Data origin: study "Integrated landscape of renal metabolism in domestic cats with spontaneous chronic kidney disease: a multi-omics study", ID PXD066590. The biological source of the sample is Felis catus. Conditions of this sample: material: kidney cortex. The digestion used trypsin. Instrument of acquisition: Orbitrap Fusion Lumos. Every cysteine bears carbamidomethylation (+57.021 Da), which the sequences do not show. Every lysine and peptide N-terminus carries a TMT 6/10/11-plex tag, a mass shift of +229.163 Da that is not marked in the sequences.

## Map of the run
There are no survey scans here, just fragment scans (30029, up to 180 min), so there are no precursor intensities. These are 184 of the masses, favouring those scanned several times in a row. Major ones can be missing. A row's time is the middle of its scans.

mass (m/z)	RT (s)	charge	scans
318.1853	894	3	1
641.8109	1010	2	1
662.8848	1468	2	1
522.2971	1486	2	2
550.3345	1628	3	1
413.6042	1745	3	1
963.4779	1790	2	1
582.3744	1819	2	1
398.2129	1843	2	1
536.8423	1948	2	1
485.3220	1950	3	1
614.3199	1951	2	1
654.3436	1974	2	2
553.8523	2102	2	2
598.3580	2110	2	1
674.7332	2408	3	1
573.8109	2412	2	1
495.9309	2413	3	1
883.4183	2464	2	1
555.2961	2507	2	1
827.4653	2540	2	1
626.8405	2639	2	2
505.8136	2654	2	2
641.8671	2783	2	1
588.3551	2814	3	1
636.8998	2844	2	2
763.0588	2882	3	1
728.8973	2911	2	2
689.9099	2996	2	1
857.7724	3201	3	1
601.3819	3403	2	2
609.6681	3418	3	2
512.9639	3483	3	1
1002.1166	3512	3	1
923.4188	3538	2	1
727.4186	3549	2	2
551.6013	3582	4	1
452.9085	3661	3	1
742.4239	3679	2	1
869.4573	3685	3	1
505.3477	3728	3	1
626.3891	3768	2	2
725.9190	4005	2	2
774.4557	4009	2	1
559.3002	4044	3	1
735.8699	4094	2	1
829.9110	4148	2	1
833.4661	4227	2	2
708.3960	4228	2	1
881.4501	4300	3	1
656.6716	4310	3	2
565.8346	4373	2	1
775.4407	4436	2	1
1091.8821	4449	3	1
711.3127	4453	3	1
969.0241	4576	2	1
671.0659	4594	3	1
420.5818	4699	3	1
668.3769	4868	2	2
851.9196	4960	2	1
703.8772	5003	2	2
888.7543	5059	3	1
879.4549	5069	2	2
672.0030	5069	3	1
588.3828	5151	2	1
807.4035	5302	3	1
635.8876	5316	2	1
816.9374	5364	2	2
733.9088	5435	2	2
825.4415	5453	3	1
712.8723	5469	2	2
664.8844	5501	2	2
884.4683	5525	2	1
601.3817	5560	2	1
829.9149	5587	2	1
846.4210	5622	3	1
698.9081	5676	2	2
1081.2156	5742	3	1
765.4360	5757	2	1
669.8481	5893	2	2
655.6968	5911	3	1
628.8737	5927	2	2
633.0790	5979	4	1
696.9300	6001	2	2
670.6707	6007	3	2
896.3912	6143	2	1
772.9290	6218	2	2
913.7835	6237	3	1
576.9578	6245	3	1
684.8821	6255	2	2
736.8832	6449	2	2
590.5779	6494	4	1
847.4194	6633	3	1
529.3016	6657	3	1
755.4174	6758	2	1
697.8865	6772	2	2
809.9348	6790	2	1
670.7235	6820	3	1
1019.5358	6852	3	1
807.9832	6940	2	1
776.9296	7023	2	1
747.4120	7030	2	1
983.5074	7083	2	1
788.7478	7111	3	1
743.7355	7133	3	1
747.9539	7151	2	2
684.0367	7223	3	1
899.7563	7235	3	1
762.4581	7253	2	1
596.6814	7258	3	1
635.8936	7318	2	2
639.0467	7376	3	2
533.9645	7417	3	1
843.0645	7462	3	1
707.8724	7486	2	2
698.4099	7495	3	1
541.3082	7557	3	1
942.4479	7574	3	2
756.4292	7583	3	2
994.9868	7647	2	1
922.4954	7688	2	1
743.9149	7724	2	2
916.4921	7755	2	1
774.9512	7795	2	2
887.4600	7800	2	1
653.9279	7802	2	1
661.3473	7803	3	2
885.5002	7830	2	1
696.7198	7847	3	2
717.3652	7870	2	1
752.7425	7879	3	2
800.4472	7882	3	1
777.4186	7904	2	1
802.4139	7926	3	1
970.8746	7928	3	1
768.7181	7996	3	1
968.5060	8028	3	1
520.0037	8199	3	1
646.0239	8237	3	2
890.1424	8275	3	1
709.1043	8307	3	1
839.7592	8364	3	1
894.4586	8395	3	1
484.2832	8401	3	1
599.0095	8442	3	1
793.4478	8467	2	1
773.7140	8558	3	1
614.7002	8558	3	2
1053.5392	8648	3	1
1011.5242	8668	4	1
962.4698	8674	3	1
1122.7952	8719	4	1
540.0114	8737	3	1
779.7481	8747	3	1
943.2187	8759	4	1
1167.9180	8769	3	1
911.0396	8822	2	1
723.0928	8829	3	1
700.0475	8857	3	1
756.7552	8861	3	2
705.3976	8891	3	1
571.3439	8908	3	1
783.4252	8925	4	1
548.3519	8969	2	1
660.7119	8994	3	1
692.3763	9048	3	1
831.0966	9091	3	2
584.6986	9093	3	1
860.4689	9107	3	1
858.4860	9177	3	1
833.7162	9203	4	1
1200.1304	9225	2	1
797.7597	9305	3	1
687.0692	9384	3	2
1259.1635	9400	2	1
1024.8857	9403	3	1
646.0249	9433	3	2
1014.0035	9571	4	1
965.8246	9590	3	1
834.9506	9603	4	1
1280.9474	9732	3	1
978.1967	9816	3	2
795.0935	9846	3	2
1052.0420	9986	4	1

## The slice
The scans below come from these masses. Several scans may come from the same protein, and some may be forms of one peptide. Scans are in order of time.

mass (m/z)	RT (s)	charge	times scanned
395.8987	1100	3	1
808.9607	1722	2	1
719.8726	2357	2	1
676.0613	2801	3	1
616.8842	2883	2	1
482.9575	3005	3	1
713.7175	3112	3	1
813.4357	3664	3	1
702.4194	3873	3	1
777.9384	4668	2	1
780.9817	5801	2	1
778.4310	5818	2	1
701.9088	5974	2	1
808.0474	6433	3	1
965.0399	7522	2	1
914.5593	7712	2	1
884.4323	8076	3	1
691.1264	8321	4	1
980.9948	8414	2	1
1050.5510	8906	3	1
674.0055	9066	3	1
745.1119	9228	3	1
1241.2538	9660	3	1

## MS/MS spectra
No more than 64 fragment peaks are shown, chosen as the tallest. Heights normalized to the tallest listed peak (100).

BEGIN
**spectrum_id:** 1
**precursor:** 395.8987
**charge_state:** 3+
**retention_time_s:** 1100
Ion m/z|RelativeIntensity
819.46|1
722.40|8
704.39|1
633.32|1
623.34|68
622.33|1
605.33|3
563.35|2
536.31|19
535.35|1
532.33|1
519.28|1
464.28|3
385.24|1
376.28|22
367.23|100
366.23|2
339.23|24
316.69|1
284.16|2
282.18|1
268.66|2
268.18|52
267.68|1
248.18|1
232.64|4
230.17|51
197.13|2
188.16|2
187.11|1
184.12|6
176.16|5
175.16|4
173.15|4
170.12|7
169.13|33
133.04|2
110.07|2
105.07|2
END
Leading candidate: unknown

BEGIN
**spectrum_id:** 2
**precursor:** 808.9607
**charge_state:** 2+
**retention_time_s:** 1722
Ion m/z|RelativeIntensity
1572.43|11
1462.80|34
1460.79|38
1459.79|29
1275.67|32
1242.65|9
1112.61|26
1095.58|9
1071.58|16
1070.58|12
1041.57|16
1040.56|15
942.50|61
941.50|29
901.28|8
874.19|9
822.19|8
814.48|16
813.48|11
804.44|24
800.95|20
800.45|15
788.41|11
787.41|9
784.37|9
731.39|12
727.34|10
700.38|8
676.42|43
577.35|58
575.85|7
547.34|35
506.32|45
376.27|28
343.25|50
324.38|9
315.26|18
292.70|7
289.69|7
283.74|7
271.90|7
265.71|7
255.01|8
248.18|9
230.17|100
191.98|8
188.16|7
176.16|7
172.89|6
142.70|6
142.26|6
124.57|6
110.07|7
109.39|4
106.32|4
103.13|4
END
Leading candidate: LYAVHQEGNK
Match probability: 0.99
Source protein: T-complex protein 1 subunit theta (CCT8, A0ABI7Y1X6)
Explained peaks:
y1: 376.27
y3: 547.34
y5: 804.44
y6: 941.50
y7: 1040.56
b1: 343.25
b2: 506.32
b3: 577.35
b4: 676.42
b5: 813.48
b7: 1070.58
y5-NH3: 787.41
a1: 315.26
p-NH3^2+: 800.45
imm(H): 110.07
whole tag: 230.17
y7 isotope: 1041.57
b7 isotope: 1071.58

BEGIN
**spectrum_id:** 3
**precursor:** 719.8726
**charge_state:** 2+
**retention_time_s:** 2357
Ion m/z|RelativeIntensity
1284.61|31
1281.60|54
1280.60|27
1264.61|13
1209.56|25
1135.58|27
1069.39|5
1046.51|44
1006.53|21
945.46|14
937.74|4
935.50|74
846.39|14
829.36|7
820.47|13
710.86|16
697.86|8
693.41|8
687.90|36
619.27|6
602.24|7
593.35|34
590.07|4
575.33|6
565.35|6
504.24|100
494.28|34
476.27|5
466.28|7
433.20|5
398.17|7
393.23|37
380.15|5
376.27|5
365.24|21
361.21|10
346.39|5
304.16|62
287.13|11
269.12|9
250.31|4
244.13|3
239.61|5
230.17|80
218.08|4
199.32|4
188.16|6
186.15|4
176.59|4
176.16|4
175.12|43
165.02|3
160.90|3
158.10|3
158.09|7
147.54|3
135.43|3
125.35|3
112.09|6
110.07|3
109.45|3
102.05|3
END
Leading candidate: YTVQVDAEER
Match probability: 0.99
Source protein: ATP synthase peripheral stalk subunit d, mitochondrial (ATP5PD, A0ABI8AL43)
Explained peaks:
y1: 175.12
y2: 304.16
y3: 433.20
y4: 504.24
y5: 619.27
y7: 846.39
y8: 945.46
y9: 1046.51
b1: 393.23
b2: 494.28
b3: 593.35
b5: 820.47
b6: 935.50
b7: 1006.53
b8: 1135.58
y1-NH3: 158.09
y2-NH3: 287.13
y5-NH3: 602.24
y7-NH3: 829.36
b2-H2O: 476.27
b3-H2O: 575.33
a1: 365.24
a2: 466.28
a3: 565.35
p-H2O^2+: 710.86
imm(E): 102.05
imm(R-NH3): 112.09
whole tag: 230.17

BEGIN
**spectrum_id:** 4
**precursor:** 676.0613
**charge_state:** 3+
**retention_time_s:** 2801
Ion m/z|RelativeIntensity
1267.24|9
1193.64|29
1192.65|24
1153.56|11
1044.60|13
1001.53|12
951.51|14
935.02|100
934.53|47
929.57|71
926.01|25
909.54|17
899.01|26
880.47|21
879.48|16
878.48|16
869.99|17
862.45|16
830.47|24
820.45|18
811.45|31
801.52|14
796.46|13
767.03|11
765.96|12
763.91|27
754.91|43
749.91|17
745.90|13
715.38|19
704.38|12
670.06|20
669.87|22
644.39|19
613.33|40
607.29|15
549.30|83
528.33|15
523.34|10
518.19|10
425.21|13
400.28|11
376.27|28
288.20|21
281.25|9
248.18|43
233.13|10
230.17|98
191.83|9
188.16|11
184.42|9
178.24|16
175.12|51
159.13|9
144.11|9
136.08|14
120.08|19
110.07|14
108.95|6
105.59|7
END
Leading candidate: HEKEDGAISTIVLR
Match probability: 0.99
Source protein: T-complex protein 1 subunit theta (CCT8, A0ABI7Y1X6)
Explained peaks:
y1: 175.12
y2: 288.20
y7: 801.52
y9: 929.57
y10: 1044.60
y12^2+: 765.96
y13^2+: 830.47
b5^2+: 549.30
b7^2+: 613.33
b8^2+: 669.87
b10^2+: 763.91
b11^2+: 820.45
b12^2+: 869.99
b9-H2O^2+: 704.38
b10-H2O^2+: 754.91
b11-H2O^2+: 811.45
p-H2O^3+: 670.06
imm(H): 110.07
whole tag: 230.17

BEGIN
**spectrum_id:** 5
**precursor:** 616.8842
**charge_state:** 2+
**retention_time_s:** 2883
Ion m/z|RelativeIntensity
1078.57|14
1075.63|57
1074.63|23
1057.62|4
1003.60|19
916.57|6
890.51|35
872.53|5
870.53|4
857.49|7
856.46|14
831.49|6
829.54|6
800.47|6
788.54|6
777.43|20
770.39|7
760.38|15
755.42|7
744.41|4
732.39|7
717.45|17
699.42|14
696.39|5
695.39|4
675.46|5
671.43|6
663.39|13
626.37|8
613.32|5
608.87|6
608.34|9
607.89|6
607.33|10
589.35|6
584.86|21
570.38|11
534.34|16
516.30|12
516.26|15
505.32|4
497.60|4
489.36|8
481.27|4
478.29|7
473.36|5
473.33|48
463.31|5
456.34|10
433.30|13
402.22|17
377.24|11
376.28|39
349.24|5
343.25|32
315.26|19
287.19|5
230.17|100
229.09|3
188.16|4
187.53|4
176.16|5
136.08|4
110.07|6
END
Leading candidate: ILNETGK
Match probability: 0.99
Source protein: Queuosine 5'-phosphate N-glycosylase/hydrolase (C9orf64, A0ABI7WK26)
Explained peaks:
y1: 376.28
y2: 433.30
y3: 534.34
y4: 663.39
y5: 777.43
y6: 890.51
b1: 343.25
b2: 456.34
b3: 570.38
b4: 699.42
b5: 800.47
b6: 857.49
a1: 315.26
a4: 671.43
whole tag: 230.17

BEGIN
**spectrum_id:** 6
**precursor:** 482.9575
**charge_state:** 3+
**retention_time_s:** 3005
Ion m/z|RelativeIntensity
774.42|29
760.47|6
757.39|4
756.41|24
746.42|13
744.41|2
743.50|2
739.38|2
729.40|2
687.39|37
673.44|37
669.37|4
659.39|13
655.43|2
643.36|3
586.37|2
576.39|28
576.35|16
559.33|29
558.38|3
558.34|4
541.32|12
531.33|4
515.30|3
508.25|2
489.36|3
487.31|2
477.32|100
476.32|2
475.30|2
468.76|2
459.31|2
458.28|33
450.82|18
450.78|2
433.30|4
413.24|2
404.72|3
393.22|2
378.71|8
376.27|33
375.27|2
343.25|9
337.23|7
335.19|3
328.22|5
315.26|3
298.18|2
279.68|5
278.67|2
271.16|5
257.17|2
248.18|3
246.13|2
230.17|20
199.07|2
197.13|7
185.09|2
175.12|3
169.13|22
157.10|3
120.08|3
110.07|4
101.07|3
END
Leading candidate: LDTQSPVTK
Match probability: 0.99
Source protein: Pyridine nucleotide-disulfide oxidoreductase domain-containing protein 2 (PYROXD2, A0ABI7YAR8)
Explained peaks:
y1: 376.27
y2: 477.32
y3: 576.39
y4: 673.44
y4^2+: 337.23
y5: 760.47
b1: 343.25
b2: 458.28
b3: 559.33
b4: 687.39
b5: 774.42
y2-H2O: 459.31
y3-H2O: 558.38
y4-H2O: 655.43
y4-H2O^2+: 328.22
b3-H2O: 541.32
b4-H2O: 669.37
b5-H2O: 756.41
b5-NH3: 757.39
a1: 315.26
a3: 531.33
a4: 659.39
a5: 746.42
internal-SP-CO: 157.10
internal-PV-CO: 169.13
internal-SP: 185.09
internal-PV: 197.13
internal-PVT: 298.18
imm(Q): 101.07
whole tag: 230.17

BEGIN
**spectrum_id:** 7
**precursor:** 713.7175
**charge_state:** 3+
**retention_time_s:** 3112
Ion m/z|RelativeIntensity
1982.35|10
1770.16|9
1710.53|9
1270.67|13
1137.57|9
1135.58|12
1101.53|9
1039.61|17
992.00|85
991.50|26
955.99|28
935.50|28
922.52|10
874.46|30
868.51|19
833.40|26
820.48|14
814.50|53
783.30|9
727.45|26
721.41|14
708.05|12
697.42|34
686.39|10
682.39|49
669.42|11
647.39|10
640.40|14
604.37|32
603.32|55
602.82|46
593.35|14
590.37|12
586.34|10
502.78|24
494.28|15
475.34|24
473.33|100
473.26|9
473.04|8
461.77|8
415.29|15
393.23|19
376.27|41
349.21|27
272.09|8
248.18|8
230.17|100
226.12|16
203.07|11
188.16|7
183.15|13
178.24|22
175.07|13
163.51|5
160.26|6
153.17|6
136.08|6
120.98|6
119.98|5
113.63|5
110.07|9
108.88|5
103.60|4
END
Relative to scan 3, this peptide measures about 700.40 Da heavier. The peaks in common include scan 3's b1, b2, b3, b5, b6 and b8.
Leading candidate: YTVQVDAEEREDVK
Match probability: 0.99
Source protein: ATP synthase peripheral stalk subunit d, mitochondrial (ATP5PD, A0ABI8AL43)
Explained peaks:
y1: 376.27
y2: 475.34
y3: 590.37
y6^2+: 502.78
y8^2+: 602.82
b1: 393.23
b2: 494.28
b3: 593.35
b4: 721.41
b5: 820.48
b6: 935.50
b8: 1135.58
p-NH3^3+: 708.05
imm(Y): 136.08
whole tag: 230.17
y8^2+ isotope: 603.32

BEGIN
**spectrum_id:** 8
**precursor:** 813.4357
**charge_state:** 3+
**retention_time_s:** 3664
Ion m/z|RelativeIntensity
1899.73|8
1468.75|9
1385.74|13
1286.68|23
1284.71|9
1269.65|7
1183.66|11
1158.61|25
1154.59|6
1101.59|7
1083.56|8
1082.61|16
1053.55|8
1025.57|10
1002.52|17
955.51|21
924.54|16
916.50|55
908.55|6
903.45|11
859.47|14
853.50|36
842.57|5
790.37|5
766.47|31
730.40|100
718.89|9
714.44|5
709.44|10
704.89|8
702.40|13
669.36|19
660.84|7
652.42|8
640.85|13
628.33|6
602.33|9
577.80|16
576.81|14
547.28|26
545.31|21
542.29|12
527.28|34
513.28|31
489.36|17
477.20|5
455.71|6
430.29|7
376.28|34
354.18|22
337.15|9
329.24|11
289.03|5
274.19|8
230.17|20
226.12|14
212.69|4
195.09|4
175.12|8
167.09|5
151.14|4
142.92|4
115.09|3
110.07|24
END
Leading candidate: VQVSSEGHVQGVVLQDGSEVR
Match probability: 0.99
Source protein: Pyridine nucleotide-disulfide oxidoreductase domain-containing protein 2 (PYROXD2, A0ABI7YAR8)
Explained peaks:
y1: 175.12
y2: 274.19
y5: 547.28
y7: 790.37
y8: 903.45
y9: 1002.52
y10: 1101.59
y11: 1158.61
y12: 1286.68
y13: 1385.74
b1: 329.24
b6: 859.47
b7: 916.50
b8: 1053.55
b8^2+: 527.28
b9^2+: 576.81
b10^2+: 640.85
b11^2+: 669.36
b12^2+: 718.89
y12-NH3: 1269.65
b11-NH3^2+: 660.84
imm(H): 110.07
whole tag: 230.17

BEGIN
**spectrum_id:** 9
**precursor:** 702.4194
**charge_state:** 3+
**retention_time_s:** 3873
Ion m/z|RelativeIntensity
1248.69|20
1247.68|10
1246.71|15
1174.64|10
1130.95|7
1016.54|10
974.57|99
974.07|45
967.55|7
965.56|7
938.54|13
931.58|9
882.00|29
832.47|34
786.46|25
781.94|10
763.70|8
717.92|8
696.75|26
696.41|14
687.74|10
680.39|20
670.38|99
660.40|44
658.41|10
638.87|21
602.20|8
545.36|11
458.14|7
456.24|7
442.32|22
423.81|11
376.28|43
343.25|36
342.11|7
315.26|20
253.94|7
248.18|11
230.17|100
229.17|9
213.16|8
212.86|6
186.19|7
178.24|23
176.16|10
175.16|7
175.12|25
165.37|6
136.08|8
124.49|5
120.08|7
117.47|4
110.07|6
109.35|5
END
Leading candidate: LVTQDTENELKK
Match probability: 0.99
Source protein: Signal transducer and activator of transcription (STAT5A, A0ABI7Z4B9)
Explained peaks:
y1: 376.28
y3^2+: 423.81
y5^2+: 545.36
y7^2+: 660.40
y8^2+: 717.92
y9^2+: 781.94
y10^2+: 832.47
y11^2+: 882.00
b1: 343.25
b2: 442.32
b5: 786.46
b7: 1016.54
a1: 315.26
p-H2O^3+: 696.41
p-NH3^3+: 696.75
whole tag: 230.17

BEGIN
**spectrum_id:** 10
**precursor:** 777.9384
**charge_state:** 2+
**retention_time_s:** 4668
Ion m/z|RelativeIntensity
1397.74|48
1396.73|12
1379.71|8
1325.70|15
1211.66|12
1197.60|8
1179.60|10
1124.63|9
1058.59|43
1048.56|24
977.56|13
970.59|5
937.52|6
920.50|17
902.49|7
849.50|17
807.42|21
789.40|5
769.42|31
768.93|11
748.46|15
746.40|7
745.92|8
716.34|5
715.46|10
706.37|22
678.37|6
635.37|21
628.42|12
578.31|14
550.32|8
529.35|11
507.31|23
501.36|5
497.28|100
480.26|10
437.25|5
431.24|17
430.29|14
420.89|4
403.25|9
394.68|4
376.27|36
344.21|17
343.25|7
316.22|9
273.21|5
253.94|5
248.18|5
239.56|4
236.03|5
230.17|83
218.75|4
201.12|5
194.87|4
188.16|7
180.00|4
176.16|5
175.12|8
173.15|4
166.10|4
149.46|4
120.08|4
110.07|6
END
Leading candidate: NSFQTLQMK
Match probability: 0.99
Source protein: Amine oxidase (AOC1, A0ABI7XRB1)
Explained peaks:
y1: 376.27
y2: 507.31
y3: 635.37
y4: 748.46
y5: 849.50
y6: 977.56
y7: 1124.63
y8: 1211.66
b1: 344.21
b2: 431.24
b3: 578.31
b4: 706.37
b5: 807.42
b6: 920.50
b7: 1048.56
b8: 1179.60
b5-H2O: 789.40
b6-H2O: 902.49
a1: 316.22
a2: 403.25
a3: 550.32
a4: 678.37
p-H2O^2+: 768.93
p-NH3^2+: 769.42
imm(F): 120.08
whole tag: 230.17

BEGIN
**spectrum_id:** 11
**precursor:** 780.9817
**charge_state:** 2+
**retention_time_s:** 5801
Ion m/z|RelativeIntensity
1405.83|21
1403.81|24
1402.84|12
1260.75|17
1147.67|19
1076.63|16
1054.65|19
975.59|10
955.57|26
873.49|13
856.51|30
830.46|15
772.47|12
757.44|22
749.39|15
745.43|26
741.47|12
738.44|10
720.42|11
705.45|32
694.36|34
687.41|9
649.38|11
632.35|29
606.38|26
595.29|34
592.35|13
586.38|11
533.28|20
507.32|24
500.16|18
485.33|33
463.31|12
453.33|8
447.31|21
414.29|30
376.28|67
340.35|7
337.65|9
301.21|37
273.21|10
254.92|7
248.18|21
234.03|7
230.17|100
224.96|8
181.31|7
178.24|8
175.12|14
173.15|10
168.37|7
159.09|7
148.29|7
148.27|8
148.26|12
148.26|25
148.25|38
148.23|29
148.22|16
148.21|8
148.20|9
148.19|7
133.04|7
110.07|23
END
Leading candidate: ALATGNVVVMK
Match probability: 0.99
Source protein: Aldehyde dehydrogenase domain-containing protein (ALDH2, A0ABI8ADG5)
Explained peaks:
y1: 376.28
y2: 507.32
y3: 606.38
y4: 705.45
y7: 975.59
y8: 1076.63
y9: 1147.67
y10: 1260.75
b1: 301.21
b2: 414.29
b3: 485.33
b4: 586.38
b6: 757.44
b7: 856.51
b8: 955.57
b9: 1054.65
a1: 273.21
p-NH3^2+: 772.47
whole tag: 230.17

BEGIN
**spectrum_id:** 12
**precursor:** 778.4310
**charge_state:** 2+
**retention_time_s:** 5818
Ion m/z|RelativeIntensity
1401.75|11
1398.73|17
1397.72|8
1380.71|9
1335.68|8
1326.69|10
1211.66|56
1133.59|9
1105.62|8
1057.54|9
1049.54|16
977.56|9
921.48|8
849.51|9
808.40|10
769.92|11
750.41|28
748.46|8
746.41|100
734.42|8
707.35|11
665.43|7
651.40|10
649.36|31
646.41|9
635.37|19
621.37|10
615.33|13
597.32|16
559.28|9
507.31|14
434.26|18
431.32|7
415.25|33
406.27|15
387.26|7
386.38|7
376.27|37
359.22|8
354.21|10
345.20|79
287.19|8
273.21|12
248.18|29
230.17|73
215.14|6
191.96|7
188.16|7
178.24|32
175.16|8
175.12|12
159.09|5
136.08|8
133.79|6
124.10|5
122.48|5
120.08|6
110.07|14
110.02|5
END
Against scan 10, this peptide measures about 0.99 Da heavier. Shared peaks include scan 10's y1, y2, y3, y4, y5, y6 and y8. Shifted by that mass: scan 10's b1 to 345.20, b4 to 707.35, b5 to 808.40, b6 to 921.48, b7 to 1049.54.
Leading candidate: N(+0.98)SFQTLQMK
Match probability: 0.99
Source protein: Amine oxidase (AOC1, A0ABI7XRB1)
Explained peaks:
y1: 376.27
y2: 507.31
y3: 635.37
y4: 748.46
y5: 849.51
y6: 977.56
y8: 1211.66
b1: 345.20
b4: 707.35
b5: 808.40
b6: 921.48
b7: 1049.54
p-NH3^2+: 769.92
imm(F): 120.08
whole tag: 230.17

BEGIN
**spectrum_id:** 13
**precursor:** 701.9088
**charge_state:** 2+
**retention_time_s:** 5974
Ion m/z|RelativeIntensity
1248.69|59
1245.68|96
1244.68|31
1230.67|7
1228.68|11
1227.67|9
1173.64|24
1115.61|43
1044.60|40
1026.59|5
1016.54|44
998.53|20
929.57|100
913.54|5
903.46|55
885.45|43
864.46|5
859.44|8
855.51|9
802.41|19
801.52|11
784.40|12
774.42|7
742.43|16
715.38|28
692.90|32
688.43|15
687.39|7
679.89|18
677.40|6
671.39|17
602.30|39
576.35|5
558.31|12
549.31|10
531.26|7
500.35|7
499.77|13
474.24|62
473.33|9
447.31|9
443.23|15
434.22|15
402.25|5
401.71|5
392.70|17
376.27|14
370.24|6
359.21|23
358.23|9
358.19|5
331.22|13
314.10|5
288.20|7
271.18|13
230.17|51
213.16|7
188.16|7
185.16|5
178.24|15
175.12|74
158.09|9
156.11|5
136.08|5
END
Compared with scan 4, the neutral mass is about 623.36 Da lighter. The peaks in common include that scan's y1, y2, y7, y9 and y10.
Leading candidate: EDGAISTIVLR
Match probability: 0.99
Source protein: T-complex protein 1 subunit theta (CCT8, A0ABI7Y1X6)
Explained peaks:
y1: 175.12
y2: 288.20
y4: 500.35
y6: 688.43
y7: 801.52
y9: 929.57
y10: 1044.60
b1: 359.21
b2: 474.24
b3: 531.26
b4: 602.30
b5: 715.38
b6: 802.41
b7: 903.46
b8: 1016.54
b9: 1115.61
y1-NH3: 158.09
y2-NH3: 271.18
y3-NH3: 370.24
y10-H2O: 1026.59
b6-H2O: 784.40
b7-H2O: 885.45
b8-H2O: 998.53
a1: 331.22
p-H2O^2+: 692.90
internal-IV-CO: 185.16
internal-IV: 213.16
whole tag: 230.17

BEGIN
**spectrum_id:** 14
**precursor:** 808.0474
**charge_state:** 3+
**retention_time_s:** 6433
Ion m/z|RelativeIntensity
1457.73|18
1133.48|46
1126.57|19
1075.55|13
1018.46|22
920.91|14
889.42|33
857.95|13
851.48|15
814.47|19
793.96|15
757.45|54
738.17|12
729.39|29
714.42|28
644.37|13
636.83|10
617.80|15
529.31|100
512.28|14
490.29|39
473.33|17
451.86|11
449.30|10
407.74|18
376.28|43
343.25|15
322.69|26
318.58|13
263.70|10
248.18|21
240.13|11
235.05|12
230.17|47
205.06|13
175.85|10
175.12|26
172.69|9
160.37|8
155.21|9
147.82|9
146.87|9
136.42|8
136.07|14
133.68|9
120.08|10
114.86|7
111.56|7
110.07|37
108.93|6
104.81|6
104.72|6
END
Leading candidate: LM(+15.99)PGLGCTDVDECAEPGLSR
Match probability: 0.99
Source protein: Uromodulin (UMOD, A0ABI7Z939)
Explained peaks:
y1: 175.12
y5: 529.31
y7: 729.39
y8: 889.42
y9: 1018.46
y10: 1133.48
b1: 343.25
b2: 490.29
b4: 644.37
b5: 757.45
b6: 814.47
b8: 1075.55
y5-NH3: 512.28
whole tag: 230.17

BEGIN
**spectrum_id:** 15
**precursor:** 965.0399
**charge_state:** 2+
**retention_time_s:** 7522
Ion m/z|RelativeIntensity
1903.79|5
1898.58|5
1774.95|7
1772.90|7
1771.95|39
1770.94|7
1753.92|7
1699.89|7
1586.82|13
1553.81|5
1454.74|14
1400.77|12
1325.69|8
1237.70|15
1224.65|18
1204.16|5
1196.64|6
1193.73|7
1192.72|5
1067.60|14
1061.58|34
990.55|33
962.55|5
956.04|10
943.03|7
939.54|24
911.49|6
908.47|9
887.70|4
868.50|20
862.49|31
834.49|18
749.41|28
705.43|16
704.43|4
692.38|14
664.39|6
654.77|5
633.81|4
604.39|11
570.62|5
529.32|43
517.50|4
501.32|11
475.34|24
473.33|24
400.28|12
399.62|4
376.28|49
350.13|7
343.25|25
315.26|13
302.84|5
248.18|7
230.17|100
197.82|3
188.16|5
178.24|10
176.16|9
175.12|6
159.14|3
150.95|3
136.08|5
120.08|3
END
Leading candidate: LGEYGLQAYTEVK
Match probability: 0.99
Source protein: Aldehyde dehydrogenase domain-containing protein (ALDH2, A0ABI8ADG5)
Explained peaks:
y1: 376.28
y2: 475.34
y3: 604.39
y4: 705.43
y5: 868.50
y6: 939.54
y7: 1067.60
y9: 1237.70
y10: 1400.77
y12: 1586.82
b1: 343.25
b2: 400.28
b3: 529.32
b4: 692.38
b5: 749.41
b6: 862.49
b7: 990.55
b8: 1061.58
b9: 1224.65
b10: 1325.69
b11: 1454.74
b12: 1553.81
a1: 315.26
a3: 501.32
a4: 664.39
a6: 834.49
a7: 962.55
a9: 1196.64
p-H2O^2+: 956.04
internal-GEY: 350.13
imm(Y): 136.08
whole tag: 230.17

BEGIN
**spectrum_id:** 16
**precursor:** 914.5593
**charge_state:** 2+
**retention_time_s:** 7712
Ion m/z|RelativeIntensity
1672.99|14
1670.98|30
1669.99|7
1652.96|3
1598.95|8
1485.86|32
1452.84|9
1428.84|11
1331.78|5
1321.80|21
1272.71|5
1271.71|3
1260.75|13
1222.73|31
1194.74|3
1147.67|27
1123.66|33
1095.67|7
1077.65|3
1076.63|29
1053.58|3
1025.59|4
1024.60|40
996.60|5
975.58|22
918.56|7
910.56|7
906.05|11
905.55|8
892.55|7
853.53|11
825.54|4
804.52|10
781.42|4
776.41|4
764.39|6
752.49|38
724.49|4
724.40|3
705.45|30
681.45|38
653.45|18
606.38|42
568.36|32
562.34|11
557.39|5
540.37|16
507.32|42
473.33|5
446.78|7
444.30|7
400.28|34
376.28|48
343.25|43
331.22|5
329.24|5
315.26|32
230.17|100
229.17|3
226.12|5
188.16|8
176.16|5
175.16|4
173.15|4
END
Relative to scan 11, this peptide measures about 267.16 Da heavier. The peaks in common include that scan's y1, y2, y3, y4, y7, y8, y9 and y10. Shifted by that mass: that scan's b1 to 568.36 (b4 here), b2 to 681.45 (b5 here), b3 to 752.49 (b6 here), b4 to 853.53 (b7 here), b6 to 1024.60 (b9 here).
Leading candidate: LGPALATGNVVVMK
Match probability: 0.99
Source protein: Aldehyde dehydrogenase domain-containing protein (ALDH2, A0ABI8ADG5)
Explained peaks:
y1: 376.28
y2: 507.32
y3: 606.38
y4: 705.45
y5: 804.52
y6: 918.56
y7: 975.58
y8: 1076.63
y9: 1147.67
y10: 1260.75
y11: 1331.78
y12: 1428.84
y13: 1485.86
b1: 343.25
b2: 400.28
b4: 568.36
b5: 681.45
b6: 752.49
b7: 853.53
b8: 910.56
b9: 1024.60
b10: 1123.66
b11: 1222.73
b12: 1321.80
b13: 1452.84
b8-H2O: 892.55
a1: 315.26
a4: 540.37
a5: 653.45
a6: 724.49
a7: 825.54
a9: 996.60
a10: 1095.67
a11: 1194.74
p-H2O^2+: 905.55
p-NH3^2+: 906.05
internal-GPA: 226.12
whole tag: 230.17

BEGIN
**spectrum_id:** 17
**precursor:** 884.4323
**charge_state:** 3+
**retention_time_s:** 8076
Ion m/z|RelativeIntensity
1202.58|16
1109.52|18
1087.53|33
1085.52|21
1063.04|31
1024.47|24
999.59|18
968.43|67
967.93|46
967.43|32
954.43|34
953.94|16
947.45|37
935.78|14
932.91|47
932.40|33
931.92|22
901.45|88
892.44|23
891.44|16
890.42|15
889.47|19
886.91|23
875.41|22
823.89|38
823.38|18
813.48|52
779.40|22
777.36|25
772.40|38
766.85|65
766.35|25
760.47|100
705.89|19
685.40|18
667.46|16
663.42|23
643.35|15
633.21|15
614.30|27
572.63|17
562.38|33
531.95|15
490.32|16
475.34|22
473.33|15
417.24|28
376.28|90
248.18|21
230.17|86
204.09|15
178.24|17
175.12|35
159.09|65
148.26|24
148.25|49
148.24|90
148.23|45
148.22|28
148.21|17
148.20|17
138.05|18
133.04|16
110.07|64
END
Leading candidate: QADVEEWTSWDEDAPTSVK
Match probability: 0.99
Source protein: Receptor-binding cancer antigen expressed on SiSo cells (EBAG9, A0ABI7WH00)
Explained peaks:
y1: 376.28
y2: 475.34
y3: 562.38
y4: 663.42
y5: 760.47
b5: 772.40
b6: 901.45
b7: 1087.53
imm(W): 159.09
whole tag: 230.17

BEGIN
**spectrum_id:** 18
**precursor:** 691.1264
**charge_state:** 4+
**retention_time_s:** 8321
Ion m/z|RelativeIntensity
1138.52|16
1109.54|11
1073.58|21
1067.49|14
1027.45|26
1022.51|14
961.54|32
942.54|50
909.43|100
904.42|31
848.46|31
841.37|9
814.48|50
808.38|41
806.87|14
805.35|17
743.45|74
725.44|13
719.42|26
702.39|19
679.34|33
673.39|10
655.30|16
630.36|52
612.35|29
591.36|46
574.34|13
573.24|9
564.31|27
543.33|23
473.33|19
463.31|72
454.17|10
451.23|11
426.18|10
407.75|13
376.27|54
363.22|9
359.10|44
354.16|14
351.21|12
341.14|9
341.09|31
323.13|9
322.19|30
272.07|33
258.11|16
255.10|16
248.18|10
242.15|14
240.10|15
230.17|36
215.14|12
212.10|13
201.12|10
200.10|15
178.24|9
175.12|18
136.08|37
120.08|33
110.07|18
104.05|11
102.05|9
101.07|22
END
Leading candidate: EALSLAQMQEQTLQLEQQSK
Match probability: 0.99
Source protein: AAA+ ATPase domain-containing protein (ATAD3A, A0ABI7YH97)
Explained peaks:
y1: 376.27
y2: 463.31
y3: 591.36
y4: 719.42
y5: 848.46
y6: 961.54
b3: 543.33
b4: 630.36
b5: 743.45
b6: 814.48
b7: 942.54
b8: 1073.58
y3-NH3: 574.34
y4-NH3: 702.39
y4-H2O^2+: 351.21
b4-H2O: 612.35
b5-H2O: 725.44
internal-AQ: 200.10
internal-LS: 201.12
internal-TL: 215.14
internal-QE-H2O: 240.10
internal-LQ: 242.15
internal-QE: 258.11
imm(Q): 101.07
imm(E): 102.05
imm(M): 104.05
whole tag: 230.17

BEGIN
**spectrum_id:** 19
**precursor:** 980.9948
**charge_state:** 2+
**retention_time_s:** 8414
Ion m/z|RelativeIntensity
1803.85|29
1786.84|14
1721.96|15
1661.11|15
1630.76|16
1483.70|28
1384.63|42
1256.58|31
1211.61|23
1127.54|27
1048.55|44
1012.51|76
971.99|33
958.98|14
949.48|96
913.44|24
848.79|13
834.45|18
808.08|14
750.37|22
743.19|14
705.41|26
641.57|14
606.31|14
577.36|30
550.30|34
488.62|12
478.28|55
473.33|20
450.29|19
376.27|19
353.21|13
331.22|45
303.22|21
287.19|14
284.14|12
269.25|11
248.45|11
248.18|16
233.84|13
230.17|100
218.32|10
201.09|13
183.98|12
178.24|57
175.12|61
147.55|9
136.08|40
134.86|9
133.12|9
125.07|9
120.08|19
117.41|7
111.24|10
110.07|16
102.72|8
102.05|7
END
Leading candidate: TFVQEDVYAEFVER
Match probability: 0.99
Source protein: Aldehyde dehydrogenase domain-containing protein (ALDH2, A0ABI8ADG5)
Explained peaks:
y1: 175.12
y4: 550.30
y6: 750.37
y7: 913.44
y8: 1012.51
y9: 1127.54
y10: 1256.58
y11: 1384.63
y12: 1483.70
y13: 1630.76
b1: 331.22
b2: 478.28
b3: 577.36
b4: 705.41
b5: 834.45
b6: 949.48
b7: 1048.55
b8: 1211.61
a1: 303.22
a2: 450.29
p-H2O^2+: 971.99
internal-AE: 201.09
imm(E): 102.05
imm(F): 120.08
imm(Y): 136.08
whole tag: 230.17

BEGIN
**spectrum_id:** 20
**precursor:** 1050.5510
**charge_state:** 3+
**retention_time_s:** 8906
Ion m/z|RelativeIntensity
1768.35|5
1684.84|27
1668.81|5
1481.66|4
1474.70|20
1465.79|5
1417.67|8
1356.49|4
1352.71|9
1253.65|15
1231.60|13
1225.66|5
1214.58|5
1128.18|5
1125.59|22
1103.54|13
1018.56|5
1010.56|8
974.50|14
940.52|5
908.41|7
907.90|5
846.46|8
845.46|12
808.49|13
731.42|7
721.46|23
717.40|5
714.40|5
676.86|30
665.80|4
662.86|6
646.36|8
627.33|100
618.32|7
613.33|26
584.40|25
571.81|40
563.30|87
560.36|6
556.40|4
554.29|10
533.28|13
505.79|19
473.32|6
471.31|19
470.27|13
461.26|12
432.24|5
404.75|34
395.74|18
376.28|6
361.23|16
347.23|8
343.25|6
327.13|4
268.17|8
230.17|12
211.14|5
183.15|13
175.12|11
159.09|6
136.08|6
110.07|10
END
Leading candidate: LQIHSMADQVLPLGWQEEQAITWAR
Match probability: 0.99
Source protein: Amine oxidase (AOC1, A0ABI7XRB1)
Explained peaks:
y1: 175.12
y3: 432.24
y4: 533.28
y5: 646.36
y6: 717.40
y7: 845.46
y8: 974.50
y9: 1103.54
y10: 1231.60
y12: 1474.70
y14: 1684.84
b1: 343.25
b2: 471.31
b3: 584.40
b4: 721.46
b4^2+: 361.23
b5: 808.49
b5^2+: 404.75
b6^2+: 470.27
b7: 1010.56
b7^2+: 505.79
b8: 1125.59
b8^2+: 563.30
b9: 1253.65
b9^2+: 627.33
b10: 1352.71
b10^2+: 676.86
b11: 1465.79
y10-NH3: 1214.58
b5-H2O^2+: 395.74
b6-H2O^2+: 461.26
b8-H2O^2+: 554.29
b9-H2O^2+: 618.32
a3: 556.40
a9: 1225.66
internal-LP-CO: 183.15
internal-LP: 211.14
internal-PLG: 268.17
imm(H): 110.07
imm(W): 159.09
whole tag: 230.17

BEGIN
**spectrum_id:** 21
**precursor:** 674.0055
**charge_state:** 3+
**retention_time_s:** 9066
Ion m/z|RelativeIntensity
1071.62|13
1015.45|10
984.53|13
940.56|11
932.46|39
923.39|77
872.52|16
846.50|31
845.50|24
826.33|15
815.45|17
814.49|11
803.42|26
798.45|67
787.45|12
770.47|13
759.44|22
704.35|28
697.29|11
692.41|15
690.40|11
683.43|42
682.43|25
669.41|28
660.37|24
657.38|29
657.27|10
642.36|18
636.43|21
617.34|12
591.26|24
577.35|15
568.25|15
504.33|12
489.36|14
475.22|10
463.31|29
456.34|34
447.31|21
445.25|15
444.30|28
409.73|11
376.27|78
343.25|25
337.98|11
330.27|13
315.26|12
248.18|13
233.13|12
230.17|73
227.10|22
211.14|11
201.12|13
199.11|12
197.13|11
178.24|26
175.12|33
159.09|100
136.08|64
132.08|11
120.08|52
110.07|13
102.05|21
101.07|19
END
Leading candidate: LTPQEWLPEEFMDR
Match probability: 0.99
Source protein: Pyridine nucleotide-disulfide oxidoreductase domain-containing protein 2 (PYROXD2, A0ABI7YAR8)
Explained peaks:
y1: 175.12
y4: 568.25
y5: 697.29
y6: 826.33
y7: 923.39
b1: 343.25
b2: 444.30
b4: 669.41
b5: 798.45
b6: 984.53
a1: 315.26
imm(Q): 101.07
imm(E): 102.05
imm(F): 120.08
imm(W): 159.09
whole tag: 230.17

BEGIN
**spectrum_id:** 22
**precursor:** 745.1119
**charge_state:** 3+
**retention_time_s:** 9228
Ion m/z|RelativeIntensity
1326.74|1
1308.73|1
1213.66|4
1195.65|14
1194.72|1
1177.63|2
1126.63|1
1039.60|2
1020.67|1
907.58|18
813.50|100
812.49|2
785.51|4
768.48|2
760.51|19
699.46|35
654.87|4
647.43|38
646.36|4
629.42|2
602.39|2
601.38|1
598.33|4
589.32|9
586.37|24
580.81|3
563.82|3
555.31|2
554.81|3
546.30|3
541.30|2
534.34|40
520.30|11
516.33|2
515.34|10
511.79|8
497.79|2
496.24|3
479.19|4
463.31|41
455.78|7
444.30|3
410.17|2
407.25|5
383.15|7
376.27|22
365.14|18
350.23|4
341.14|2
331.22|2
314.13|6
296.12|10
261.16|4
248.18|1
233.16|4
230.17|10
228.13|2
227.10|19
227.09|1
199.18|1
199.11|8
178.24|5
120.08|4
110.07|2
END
Leading candidate: none found

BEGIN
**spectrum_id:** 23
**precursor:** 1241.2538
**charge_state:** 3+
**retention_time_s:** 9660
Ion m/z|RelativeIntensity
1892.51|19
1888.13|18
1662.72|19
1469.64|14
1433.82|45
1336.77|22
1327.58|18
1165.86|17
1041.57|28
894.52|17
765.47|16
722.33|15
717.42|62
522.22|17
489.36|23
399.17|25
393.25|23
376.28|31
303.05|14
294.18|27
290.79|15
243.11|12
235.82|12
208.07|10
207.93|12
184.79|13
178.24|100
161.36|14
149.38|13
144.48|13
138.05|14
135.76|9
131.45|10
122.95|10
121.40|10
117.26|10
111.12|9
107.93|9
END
Leading candidate: ESEM(+15.99)CSSSIYNQNDPWDPPVVFEEFLK
Match probability: 0.90
Source protein: Amine oxidase (AOC1, A0ABI7XRB1)
Explained peaks:
y1: 376.28
y2: 489.36
y4: 765.47
y5: 894.52
y6: 1041.57
y9: 1336.77
y10: 1433.82
y10^2+: 717.42
b4: 722.33
b11-CH4SO: 1469.64
internal-PPV: 294.18
internal-PPVV: 393.25
internal-DPW: 399.17

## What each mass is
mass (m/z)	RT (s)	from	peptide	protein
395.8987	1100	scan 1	unknown	-
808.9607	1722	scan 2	LYAVHQEGNK	CCT8
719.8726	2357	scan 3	YTVQVDAEER	ATP5PD
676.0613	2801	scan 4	HEKEDGAISTIVLR	CCT8
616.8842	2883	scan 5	ILNETGK	C9orf64
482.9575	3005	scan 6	LDTQSPVTK	PYROXD2
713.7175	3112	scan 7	YTVQVDAEEREDVK	ATP5PD
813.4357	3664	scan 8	VQVSSEGHVQGVVLQDGSEVR	PYROXD2
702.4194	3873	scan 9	LVTQDTENELKK	STAT5A
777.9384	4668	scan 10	NSFQTLQMK	AOC1
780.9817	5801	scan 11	ALATGNVVVMK	ALDH2
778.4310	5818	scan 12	N(+0.98)SFQTLQMK	AOC1
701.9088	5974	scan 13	EDGAISTIVLR	CCT8
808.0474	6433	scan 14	LM(+15.99)PGLGCTDVDECAEPGLSR	UMOD
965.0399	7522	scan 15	LGEYGLQAYTEVK	ALDH2
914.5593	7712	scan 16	LGPALATGNVVVMK	ALDH2
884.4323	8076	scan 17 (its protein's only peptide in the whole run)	QADVEEWTSWDEDAPTSVK	EBAG9 (rests on one peptide)
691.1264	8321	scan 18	EALSLAQMQEQTLQLEQQSK	ATAD3A
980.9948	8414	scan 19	TFVQEDVYAEFVER	ALDH2
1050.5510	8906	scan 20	LQIHSMADQVLPLGWQEEQAITWAR	AOC1
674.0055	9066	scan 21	LTPQEWLPEEFMDR	PYROXD2
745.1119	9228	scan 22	unknown	-
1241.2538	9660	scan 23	ESEM(+15.99)CSSSIYNQNDPWDPPVVFEEFLK	AOC1

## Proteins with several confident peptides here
- Scans 2, 4 and 13: 3 peptides of T-complex protein 1 subunit theta (CCT8, A0ABI7Y1X6). These scans cover residues 392-405 and 494-503 of its 575 residues.
- Scans 3 and 7: 2 peptides of ATP synthase peripheral stalk subunit d, mitochondrial (ATP5PD, A0ABI8AL43). These scans cover residues 116-129 of its 191 residues.
- Scans 6, 8 and 21: 3 peptides of Pyridine nucleotide-disulfide oxidoreductase domain-containing protein 2 (PYROXD2, A0ABI7YAR8). These scans cover residues 314-334, 351-364 and 368-376 of its 581 residues.
- Scans 10, 12, 20 and 23: 3 peptides of Amine oxidase (AOC1, A0ABI7XRB1). These scans cover residues 532-540, 600-624 and 634-660 of its 757 residues.
- Scans 11, 15, 16 and 19: 4 peptides of Aldehyde dehydrogenase domain-containing protein (ALDH2, A0ABI8ADG5). These scans cover residues 196-209, 325-338 and 494-506 of its 596 residues.